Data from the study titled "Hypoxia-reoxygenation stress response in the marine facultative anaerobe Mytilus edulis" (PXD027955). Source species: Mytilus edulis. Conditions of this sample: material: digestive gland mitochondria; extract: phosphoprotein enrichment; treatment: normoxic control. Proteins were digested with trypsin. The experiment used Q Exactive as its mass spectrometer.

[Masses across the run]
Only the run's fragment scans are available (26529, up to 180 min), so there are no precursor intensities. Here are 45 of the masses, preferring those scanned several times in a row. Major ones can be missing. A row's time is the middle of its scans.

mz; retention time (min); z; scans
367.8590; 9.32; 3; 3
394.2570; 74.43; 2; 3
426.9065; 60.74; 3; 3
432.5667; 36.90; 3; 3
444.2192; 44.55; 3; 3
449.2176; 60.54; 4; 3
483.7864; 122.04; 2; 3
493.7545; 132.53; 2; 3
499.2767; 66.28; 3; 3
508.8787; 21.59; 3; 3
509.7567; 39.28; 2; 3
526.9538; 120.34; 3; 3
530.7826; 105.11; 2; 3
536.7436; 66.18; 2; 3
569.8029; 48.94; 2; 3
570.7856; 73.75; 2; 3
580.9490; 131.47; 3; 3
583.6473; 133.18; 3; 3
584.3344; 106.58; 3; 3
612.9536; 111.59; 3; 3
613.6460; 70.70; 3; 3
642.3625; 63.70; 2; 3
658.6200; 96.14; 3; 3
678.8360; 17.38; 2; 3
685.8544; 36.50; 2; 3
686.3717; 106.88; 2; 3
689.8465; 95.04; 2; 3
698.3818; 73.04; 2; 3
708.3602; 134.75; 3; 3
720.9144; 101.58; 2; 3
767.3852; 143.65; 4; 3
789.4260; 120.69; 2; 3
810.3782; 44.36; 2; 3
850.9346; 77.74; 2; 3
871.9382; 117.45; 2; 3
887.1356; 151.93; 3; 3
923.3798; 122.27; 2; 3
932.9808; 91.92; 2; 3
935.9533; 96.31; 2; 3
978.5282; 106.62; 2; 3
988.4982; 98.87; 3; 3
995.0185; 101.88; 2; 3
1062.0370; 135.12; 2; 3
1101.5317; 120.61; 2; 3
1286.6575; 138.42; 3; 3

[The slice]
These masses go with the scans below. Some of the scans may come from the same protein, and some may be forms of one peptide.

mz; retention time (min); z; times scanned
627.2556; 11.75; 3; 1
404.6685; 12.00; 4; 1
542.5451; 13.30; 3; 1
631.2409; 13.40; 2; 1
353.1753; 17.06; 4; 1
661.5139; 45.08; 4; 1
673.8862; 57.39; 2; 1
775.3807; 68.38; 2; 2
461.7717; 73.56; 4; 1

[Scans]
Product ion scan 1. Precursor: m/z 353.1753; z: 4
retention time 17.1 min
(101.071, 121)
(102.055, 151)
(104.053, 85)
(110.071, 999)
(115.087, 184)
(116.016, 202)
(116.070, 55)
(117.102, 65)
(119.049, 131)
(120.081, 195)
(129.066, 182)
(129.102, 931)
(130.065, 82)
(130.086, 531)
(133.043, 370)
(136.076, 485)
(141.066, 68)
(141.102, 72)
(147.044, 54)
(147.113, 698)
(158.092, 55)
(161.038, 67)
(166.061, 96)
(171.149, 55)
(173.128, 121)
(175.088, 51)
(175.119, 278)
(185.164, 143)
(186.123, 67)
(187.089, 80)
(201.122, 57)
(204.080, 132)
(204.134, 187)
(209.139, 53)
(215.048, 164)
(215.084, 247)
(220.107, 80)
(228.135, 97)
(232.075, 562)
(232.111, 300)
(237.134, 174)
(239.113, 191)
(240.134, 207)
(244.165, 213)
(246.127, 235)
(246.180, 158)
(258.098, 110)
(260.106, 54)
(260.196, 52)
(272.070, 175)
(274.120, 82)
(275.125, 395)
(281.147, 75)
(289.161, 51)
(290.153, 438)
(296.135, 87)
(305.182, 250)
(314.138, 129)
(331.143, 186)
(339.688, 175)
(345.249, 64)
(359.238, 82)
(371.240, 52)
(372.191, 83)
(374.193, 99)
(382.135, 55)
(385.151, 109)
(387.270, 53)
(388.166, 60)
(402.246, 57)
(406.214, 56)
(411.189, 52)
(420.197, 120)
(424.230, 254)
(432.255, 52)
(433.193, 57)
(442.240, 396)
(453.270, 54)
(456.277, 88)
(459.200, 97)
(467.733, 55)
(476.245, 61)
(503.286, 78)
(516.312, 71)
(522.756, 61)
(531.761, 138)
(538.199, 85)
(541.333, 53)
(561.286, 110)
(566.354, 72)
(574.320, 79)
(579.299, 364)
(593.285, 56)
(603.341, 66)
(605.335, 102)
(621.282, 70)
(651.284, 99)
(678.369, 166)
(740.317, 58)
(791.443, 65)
Top hit: AC(+57.02)VQC(+57.02)LVHHTGK
Estimated probability: 0.99
Fragment matches:
y1	147.113
y2	204.134
y3	305.182
y4	442.240
y5	579.299
y5(2+)	290.153
y6	678.369
y6(2+)	339.688
y7	791.443
y8(2+)	476.245
b2	232.075
b3	331.143
b4	459.200
y1-18	129.102
y1-17	130.086
y2-18	186.123
y4-18	424.230
y5-18	561.286
y5-18(2+)	281.147
y8-17(2+)	467.733
y9-17(2+)	531.761
a2	204.080
int. HTG	296.135
int. VHH	374.193
int. C(+57.02)VQ	388.166
int. HHTG	433.193
immonium Q	101.071
immonium H	110.071
immonium C(cam)	133.043

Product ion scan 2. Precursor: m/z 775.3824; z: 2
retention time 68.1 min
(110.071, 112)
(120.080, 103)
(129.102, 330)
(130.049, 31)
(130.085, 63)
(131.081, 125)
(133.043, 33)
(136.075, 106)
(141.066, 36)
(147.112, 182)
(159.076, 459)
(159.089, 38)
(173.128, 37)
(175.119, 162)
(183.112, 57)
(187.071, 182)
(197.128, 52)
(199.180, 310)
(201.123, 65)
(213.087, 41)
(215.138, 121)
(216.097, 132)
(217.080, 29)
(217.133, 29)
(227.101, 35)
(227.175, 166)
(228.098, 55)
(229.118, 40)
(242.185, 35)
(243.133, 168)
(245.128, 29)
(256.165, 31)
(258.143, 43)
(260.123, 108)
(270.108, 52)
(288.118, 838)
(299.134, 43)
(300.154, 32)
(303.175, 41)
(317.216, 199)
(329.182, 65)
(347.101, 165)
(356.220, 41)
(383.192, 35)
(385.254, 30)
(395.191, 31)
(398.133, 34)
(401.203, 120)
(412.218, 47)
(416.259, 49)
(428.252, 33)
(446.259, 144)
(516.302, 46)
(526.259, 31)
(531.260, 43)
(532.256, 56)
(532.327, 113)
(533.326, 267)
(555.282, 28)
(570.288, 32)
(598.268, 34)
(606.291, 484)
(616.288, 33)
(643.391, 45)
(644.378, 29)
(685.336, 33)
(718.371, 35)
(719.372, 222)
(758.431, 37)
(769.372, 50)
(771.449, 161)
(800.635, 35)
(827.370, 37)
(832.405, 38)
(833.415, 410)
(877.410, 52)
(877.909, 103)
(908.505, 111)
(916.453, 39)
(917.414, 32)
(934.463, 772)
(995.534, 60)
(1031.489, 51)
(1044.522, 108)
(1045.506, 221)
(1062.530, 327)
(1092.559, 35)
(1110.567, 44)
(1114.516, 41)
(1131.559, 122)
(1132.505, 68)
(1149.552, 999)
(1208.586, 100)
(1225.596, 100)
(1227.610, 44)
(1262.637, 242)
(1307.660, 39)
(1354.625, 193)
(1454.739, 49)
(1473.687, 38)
Top hit: TGELSQTNIC(+57.02)EGLK
Estimated probability: 0.99
Fragment matches:
y1	147.112
y3	317.216
y4	446.259
y5	606.291
y6	719.372
y7	833.415
y8	934.463
y9	1062.530
y10	1149.552
y11	1262.637
b2	159.076
b3	288.118
b4	401.203
b6	616.288
y1-18	129.102
y1-17	130.085
y2-18	242.185
y4-18	428.252
y8-18	916.453
b2-18	141.066
b3-18	270.108
b4-18	383.192
a2	131.081
a3	260.123
int. LS-28	173.128
int. LS-18	183.112
int. GE	187.071
int. LS	201.123
int. EL-28	215.138
int. SQ	216.097
int. EL	243.133
int. GEL	300.154
int. LSQ	329.182
int. C(+57.02)EG	347.101
immonium C(cam)	133.043

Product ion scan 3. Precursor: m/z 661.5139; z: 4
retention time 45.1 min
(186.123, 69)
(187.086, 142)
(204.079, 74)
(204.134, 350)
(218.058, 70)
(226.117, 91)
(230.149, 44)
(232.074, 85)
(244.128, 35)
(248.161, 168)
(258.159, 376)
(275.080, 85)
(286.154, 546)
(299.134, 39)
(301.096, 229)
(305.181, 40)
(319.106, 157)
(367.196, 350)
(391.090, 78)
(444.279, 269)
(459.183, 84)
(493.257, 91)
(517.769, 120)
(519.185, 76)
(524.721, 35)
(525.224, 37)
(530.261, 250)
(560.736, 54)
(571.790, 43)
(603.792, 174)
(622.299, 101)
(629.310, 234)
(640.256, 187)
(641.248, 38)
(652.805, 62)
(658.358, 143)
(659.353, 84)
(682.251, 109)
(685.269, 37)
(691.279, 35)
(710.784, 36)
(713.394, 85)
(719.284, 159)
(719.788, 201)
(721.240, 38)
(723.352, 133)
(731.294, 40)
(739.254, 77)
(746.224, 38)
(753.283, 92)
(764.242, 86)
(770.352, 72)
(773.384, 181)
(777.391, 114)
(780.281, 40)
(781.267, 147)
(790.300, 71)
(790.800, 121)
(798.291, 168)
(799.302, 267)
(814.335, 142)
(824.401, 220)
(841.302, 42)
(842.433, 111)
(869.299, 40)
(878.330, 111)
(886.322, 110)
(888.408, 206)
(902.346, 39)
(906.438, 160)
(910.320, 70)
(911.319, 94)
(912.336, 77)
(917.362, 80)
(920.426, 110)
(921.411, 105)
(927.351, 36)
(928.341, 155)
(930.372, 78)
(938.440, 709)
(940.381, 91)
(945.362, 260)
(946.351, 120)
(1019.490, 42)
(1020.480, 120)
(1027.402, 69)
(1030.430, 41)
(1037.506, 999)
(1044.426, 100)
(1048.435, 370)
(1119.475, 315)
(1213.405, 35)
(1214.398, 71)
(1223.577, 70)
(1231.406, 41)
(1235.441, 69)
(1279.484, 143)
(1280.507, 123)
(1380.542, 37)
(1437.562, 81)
Top hit: NC(+57.02)NNHGTFVC(+57.02)GTC(+57.02)AC(+57.02)DDKYYGK picked at isotope +2
Estimated probability: 0.99
Fragment matches:
y2	204.134
y3	367.196
y4	530.261
y5	658.358
y6	773.384
y7	888.408
y8	1048.435
y8(2+)	524.721
y9	1119.475
y10	1279.484
y10(2+)	640.256
y11	1380.542
y12	1437.562
y12(2+)	719.284
y13(2+)	799.302
b2	275.080
b7	798.291
b8	945.362
b9	1044.426
y2-18	186.123
y8-18	1030.430
y12-17(2+)	710.784
y13-18(2+)	790.300
y13-17(2+)	790.800
b7-18	780.281
b7-17	781.267
b8-18	927.351
b8-17	928.341
b9-17	1027.402
a8	917.362
int. C(+57.02)GT-18	301.096
int. C(+57.02)GT	319.106
int. C(+57.02)DD	391.090
int. C(+57.02)DDK	519.185
y8(2+) isotope	525.224
y12(2+) isotope	719.788

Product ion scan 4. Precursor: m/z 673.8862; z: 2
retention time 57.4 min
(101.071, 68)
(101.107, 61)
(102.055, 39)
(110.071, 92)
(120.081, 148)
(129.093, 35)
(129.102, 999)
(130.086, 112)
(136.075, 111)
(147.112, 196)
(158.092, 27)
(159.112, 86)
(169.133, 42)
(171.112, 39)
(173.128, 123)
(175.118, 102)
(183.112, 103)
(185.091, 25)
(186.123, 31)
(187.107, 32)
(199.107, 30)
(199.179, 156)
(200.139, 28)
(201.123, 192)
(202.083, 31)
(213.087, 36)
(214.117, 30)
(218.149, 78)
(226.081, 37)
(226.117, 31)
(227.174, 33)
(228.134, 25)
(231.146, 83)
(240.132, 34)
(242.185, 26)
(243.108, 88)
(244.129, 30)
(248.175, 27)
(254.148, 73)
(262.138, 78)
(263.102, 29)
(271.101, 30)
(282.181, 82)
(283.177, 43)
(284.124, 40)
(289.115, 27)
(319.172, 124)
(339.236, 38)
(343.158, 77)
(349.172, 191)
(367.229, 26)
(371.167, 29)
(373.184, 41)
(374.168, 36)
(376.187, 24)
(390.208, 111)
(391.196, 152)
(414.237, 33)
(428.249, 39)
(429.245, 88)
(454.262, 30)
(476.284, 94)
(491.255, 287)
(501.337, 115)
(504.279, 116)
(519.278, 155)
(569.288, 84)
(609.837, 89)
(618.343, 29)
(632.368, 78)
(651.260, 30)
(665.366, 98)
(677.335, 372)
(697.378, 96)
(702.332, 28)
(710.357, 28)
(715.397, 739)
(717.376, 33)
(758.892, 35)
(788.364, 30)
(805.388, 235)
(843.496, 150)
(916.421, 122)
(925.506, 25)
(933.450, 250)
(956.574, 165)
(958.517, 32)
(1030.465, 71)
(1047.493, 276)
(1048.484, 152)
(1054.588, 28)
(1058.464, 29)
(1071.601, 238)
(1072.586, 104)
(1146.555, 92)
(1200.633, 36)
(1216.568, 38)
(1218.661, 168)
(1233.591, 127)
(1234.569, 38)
Top hit: KFDIKPVGLSDK
Estimated probability: 0.99
Fragment matches:
y1	147.112
y2	262.138
y3	349.172
y5	519.278
y6	618.343
y7	715.397
y8	843.496
y9	956.574
y10	1071.601
y11	1218.661
y11(2+)	609.837
b3	391.196
b4	504.279
b5	632.368
y1-18	129.102
y1-17	130.086
y2-18	244.129
y7-18	697.378
b3-18	373.184
b3-17	374.168
a1	101.107
a2	248.175
a4	476.284
parent-17(2+)	665.366
int. PVG	254.148
int. IKP	339.236
int. PVGL	367.229
int. FDI	376.187
int. DIKP	454.262
int. PVGLSD	569.288
immonium F	120.081

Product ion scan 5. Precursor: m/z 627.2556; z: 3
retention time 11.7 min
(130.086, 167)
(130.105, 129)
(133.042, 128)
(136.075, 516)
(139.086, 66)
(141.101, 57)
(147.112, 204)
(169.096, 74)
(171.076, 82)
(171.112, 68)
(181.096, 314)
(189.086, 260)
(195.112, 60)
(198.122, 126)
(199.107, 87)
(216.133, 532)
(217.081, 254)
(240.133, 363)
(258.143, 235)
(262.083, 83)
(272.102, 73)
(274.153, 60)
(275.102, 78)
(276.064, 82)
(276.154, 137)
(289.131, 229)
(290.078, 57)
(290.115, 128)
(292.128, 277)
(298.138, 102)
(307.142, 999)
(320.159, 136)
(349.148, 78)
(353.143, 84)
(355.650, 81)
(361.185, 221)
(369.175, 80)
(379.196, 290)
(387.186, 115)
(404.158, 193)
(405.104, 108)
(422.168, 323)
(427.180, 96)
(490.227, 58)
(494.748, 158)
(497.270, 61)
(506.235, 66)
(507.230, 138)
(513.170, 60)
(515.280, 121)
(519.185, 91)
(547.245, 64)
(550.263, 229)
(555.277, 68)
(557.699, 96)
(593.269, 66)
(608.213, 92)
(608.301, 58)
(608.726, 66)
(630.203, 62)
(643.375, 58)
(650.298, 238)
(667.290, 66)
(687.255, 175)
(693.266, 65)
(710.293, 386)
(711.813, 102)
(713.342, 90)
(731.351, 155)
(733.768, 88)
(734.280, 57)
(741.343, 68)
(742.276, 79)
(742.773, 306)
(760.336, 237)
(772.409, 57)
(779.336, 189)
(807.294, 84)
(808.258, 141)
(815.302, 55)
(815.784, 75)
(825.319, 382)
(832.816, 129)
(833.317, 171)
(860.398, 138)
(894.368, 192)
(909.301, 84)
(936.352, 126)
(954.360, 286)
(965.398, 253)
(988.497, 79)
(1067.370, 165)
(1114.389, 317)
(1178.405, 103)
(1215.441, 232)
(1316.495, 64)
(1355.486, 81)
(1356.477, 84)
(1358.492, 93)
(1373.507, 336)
Top hit: SKYQGTTC(+57.02)EDC(+57.02)KDC(+57.02)K
Estimated probability: 0.99
Fragment matches:
y1	147.112
y2	307.142
y3	422.168
y4	550.263
y5	710.293
y5(2+)	355.650
y6	825.319
y7	954.360
y8	1114.389
y8(2+)	557.699
y9	1215.441
y10	1316.495
y11	1373.507
y11(2+)	687.255
y13(2+)	832.816
b2	216.133
b3	379.196
y1-17	130.086
y2-18	289.131
y2-17	290.115
y3-18	404.158
y5-17	693.266
y7-18	936.352
y11-18	1355.486
y11-17	1356.477
y12-18(2+)	742.276
y12-17(2+)	742.773
b2-18	198.122
b2-17	199.107
b3-18	361.185
b3-18(2+)	181.096
b4-17	490.227
b5-17	547.245
int. TC(+57.02)	262.083
int. DC(+57.02)	276.064
int. C(+57.02)E	290.078
int. YQ	292.128
int. YQG	349.148
int. C(+57.02)ED	405.104
int. DC(+57.02)KD	519.185
immonium C(cam)	133.042
immonium Y	136.075
y13(2+) isotope	833.317

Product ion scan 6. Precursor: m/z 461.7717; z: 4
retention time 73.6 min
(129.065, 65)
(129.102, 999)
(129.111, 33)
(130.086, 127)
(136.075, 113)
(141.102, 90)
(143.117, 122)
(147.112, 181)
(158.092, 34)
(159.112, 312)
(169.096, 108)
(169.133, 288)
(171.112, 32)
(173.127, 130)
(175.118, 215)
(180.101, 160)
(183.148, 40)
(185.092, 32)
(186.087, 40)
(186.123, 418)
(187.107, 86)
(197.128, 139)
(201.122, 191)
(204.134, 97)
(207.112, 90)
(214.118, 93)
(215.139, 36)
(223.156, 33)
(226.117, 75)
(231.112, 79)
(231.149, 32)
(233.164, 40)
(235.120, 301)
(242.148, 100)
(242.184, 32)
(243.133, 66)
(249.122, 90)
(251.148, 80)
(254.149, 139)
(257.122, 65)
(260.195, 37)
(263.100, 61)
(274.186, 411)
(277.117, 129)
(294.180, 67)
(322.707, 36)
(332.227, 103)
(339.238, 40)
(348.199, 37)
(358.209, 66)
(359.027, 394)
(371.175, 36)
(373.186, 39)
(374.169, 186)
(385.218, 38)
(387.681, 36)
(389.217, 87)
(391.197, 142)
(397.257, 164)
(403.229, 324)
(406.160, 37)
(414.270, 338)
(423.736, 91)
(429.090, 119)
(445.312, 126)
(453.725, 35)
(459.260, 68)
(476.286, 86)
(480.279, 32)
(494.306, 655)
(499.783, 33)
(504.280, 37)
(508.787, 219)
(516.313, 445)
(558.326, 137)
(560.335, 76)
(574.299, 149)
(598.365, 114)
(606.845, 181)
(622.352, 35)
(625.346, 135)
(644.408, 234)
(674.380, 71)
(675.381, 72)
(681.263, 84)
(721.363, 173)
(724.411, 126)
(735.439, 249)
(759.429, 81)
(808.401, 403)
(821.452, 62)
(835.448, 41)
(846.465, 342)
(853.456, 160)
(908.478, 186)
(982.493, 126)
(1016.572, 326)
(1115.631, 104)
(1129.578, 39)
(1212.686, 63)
Against scan 4, the neutral mass is about 497.30 Da heavier. Recurring here: that scan's b3 and b4. Shifted by that mass: that scan's y1 to 644.408 (y5 here), y2 to 759.429 (y6 here), y3 to 846.465 (y7 here), y5 to 1016.572 (y9 here), y6 to 1115.631 (y10 here).
Top hit: KFDIKPVGLSDKLEVR
Estimated probability: 0.99
Fragment matches:
y1	175.118
y2	274.186
y3	403.229
y4	516.313
y5	644.408
y5(2+)	322.707
y6	759.429
y7	846.465
y7(2+)	423.736
y8(2+)	480.279
y9	1016.572
y9(2+)	508.787
y10	1115.631
y10(2+)	558.326
y11	1212.686
y11(2+)	606.845
b3	391.197
b4	504.280
y1-17	158.092
y3-18	385.218
y9-18(2+)	499.783
b3-18	373.186
b3-17	374.169
a4	476.286
int. PVG	254.149
int. IKP	339.238
immonium R	129.111

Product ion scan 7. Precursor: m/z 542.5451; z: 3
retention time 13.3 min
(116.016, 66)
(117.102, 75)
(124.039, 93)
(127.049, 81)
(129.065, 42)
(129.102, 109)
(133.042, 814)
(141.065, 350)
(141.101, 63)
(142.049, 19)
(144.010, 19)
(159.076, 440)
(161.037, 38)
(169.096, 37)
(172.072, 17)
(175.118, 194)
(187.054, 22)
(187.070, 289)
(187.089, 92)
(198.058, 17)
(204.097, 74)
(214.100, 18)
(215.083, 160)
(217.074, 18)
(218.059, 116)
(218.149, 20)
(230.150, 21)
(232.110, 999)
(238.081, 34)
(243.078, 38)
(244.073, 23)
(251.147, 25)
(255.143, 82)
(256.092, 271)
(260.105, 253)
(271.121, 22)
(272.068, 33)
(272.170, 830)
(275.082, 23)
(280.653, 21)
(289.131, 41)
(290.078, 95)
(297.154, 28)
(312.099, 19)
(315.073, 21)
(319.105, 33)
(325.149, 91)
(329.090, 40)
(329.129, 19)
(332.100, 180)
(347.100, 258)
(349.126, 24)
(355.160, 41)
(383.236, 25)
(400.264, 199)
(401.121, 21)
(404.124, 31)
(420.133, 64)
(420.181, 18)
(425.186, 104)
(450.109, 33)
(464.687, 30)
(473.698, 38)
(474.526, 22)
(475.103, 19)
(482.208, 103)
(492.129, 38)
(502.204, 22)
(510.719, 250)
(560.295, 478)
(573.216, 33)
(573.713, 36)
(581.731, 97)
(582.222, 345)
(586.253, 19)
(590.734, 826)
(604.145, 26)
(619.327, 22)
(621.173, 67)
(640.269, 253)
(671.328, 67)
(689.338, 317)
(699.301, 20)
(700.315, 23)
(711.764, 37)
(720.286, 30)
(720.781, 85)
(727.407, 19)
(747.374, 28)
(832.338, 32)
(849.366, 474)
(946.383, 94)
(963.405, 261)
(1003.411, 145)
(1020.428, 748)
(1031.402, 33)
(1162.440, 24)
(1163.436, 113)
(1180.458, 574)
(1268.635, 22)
Top hit: GEC(+57.02)VC(+57.02)GNC(+57.02)EC(+57.02)KPR
Estimated probability: 0.99
Fragment matches:
y1	175.118
y2	272.170
y3	400.264
y4	560.295
y4(2+)	280.653
y5	689.338
y6	849.366
y6(2+)	425.186
y7	963.405
y7(2+)	482.208
y8	1020.428
y8(2+)	510.719
y9	1180.458
y9(2+)	590.734
y10(2+)	640.269
y11(2+)	720.286
b2	187.070
b3	347.100
y2-17	255.143
y3-17	383.236
y5-18	671.328
y6-17	832.338
y7-17	946.383
y7-17(2+)	473.698
y8-17	1003.411
y8-17(2+)	502.204
y9-18	1162.440
y9-17	1163.436
y9-18(2+)	581.731
y9-17(2+)	582.222
y11-17(2+)	711.764
b3-18	329.090
a2	159.076
a3	319.105
int. GN	172.072
int. C(+57.02)G	218.059
int. C(+57.02)V-28	232.110
int. C(+57.02)V	260.105
int. EC(+57.02)-18	272.068
int. NC(+57.02)	275.082
int. C(+57.02)K	289.131
int. EC(+57.02)	290.078
int. C(+57.02)GN	332.100
int. NC(+57.02)E	404.124
int. C(+57.02)VC(+57.02)	420.133
int. C(+57.02)EC(+57.02)	450.109
int. C(+57.02)GNC(+57.02)	492.129
immonium C(cam)	133.042

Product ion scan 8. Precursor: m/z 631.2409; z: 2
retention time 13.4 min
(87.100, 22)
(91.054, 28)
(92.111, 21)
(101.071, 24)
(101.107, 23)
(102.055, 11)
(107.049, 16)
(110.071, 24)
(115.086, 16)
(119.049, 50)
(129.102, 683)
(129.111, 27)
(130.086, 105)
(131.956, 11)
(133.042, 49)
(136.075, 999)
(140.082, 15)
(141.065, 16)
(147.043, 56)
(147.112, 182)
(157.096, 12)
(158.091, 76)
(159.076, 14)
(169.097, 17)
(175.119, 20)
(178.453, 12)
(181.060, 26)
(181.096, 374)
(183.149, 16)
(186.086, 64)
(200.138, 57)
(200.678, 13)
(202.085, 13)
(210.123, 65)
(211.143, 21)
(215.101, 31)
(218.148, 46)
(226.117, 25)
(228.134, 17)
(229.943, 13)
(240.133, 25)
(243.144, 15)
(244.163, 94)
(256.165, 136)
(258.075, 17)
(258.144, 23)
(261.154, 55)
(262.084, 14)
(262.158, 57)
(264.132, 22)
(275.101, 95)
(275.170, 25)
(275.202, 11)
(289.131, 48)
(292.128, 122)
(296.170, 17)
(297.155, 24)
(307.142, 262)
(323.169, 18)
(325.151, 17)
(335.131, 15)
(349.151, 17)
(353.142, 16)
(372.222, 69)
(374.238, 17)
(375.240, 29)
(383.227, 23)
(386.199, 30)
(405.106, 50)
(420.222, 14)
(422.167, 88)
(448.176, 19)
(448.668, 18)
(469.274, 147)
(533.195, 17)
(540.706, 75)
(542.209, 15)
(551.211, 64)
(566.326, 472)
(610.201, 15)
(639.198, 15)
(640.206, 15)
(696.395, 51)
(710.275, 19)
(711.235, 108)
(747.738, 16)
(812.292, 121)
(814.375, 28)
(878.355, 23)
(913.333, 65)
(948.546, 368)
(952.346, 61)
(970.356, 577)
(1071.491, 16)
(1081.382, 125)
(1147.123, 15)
Relative to scan 5, the neutral mass is about 618.28 Da lighter. Shared peaks include scan 5's y1, y2 and y3.
Top hit: YQGTTC(+57.02)EDC(+57.02)K
Estimated probability: 0.90
Fragment matches:
y1	147.112
y2	307.142
y3	422.167
y4	551.211
y5	711.235
y6	812.292
y7	913.333
y8	970.356
b2	292.128
b3	349.151
y1-18	129.102
y1-17	130.086
y2-18	289.131
y4-18	533.195
y8-18	952.346
y9-17	1081.382
y9-18(2+)	540.706
b2-17	275.101
a2	264.132
int. GT-18	141.065
int. QG-28	158.091
int. GT	159.076
int. QG	186.086
int. TC(+57.02)	262.084
int. C(+57.02)ED	405.106
immonium Q	101.071
immonium K	101.107
immonium E	102.055
immonium C(cam)	133.042
immonium Y	136.075

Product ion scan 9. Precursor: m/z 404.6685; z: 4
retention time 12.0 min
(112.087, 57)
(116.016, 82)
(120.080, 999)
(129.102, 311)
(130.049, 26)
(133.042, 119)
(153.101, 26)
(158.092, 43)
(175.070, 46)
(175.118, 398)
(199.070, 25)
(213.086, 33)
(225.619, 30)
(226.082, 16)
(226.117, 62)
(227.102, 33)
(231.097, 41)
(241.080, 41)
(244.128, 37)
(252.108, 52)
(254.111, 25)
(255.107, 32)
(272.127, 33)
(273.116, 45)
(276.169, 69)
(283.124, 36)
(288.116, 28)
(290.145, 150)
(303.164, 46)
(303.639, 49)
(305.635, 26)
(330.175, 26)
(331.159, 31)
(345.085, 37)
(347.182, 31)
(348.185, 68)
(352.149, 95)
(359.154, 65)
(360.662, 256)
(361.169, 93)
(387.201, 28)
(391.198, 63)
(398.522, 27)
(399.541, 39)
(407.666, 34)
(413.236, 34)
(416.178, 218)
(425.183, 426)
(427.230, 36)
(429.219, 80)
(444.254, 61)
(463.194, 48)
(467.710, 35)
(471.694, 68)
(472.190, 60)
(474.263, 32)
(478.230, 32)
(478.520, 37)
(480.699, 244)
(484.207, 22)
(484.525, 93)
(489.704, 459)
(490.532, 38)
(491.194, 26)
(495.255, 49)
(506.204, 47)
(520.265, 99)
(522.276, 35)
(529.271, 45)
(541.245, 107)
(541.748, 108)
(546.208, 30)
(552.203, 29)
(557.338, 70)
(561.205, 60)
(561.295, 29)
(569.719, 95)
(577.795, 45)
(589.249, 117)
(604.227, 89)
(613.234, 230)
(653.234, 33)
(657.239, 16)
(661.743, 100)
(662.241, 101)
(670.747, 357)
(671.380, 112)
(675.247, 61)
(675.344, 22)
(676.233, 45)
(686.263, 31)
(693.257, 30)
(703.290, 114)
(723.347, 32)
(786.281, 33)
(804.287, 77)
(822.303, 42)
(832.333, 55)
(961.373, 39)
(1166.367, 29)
Top hit: FKDSC(+57.02)EENC(+57.02)RDR
Estimated probability: 0.99
Fragment matches:
y1	175.118
y2	290.145
y4(2+)	303.639
y5(2+)	360.662
y6(2+)	425.183
y7(2+)	489.704
y8(2+)	569.719
y9(2+)	613.234
y10(2+)	670.747
b2	276.169
b3	391.198
b4	478.230
y1-17	158.092
y2-17	273.116
y3-17	429.219
y4-17	589.249
y5-17	703.290
y5-17(2+)	352.149
y6-17	832.333
y6-18(2+)	416.178
y7-17	961.373
y7-18(2+)	480.699
y8-17(2+)	561.205
y9-18(2+)	604.227
y10-18(2+)	661.743
y10-17(2+)	662.241
int. KD	244.128
int. KDS	331.159
int. NC(+57.02)RD	546.208
immonium R-17	112.087
immonium F	120.080
immonium C(cam)	133.042

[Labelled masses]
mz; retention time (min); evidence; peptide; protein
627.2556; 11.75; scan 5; SKYQGTTC(+57.02)EDC(+57.02)KDC(+57.02)K; Integrin beta (A0A8S3S6M3)
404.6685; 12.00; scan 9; FKDSC(+57.02)EENC(+57.02)RDR; Integrin beta (A0A8S3S6M3)
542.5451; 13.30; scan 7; GEC(+57.02)VC(+57.02)GNC(+57.02)EC(+57.02)KPR; Integrin beta (A0A8S3S6M3)
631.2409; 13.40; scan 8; YQGTTC(+57.02)EDC(+57.02)K; Integrin beta (A0A8S3S6M3)
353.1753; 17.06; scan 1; AC(+57.02)VQC(+57.02)LVHHTGK; Integrin beta (A0A8S3S6M3)
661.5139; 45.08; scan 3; NC(+57.02)NNHGTFVC(+57.02)GTC(+57.02)AC(+57.02)DDKYYGK picked at isotope +2; Integrin beta (A0A8S3S6M3)
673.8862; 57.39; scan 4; KFDIKPVGLSDK; Integrin beta (A0A8S3S6M3)
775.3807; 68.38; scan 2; TGELSQTNIC(+57.02)EGLK; Integrin beta (A0A8S3S6M3)
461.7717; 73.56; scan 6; KFDIKPVGLSDKLEVR; Integrin beta (A0A8S3S6M3)

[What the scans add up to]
- Scans 1, 2, 3, 4, 5, 6, 7, 8 and 9: 9 peptides of Integrin beta (MEDL_31257, A0A8S3S6M3). These scans cover residues 139-152, 178-193, 216-237, 268-280, 369-383 and 391-414 of its 536 residues.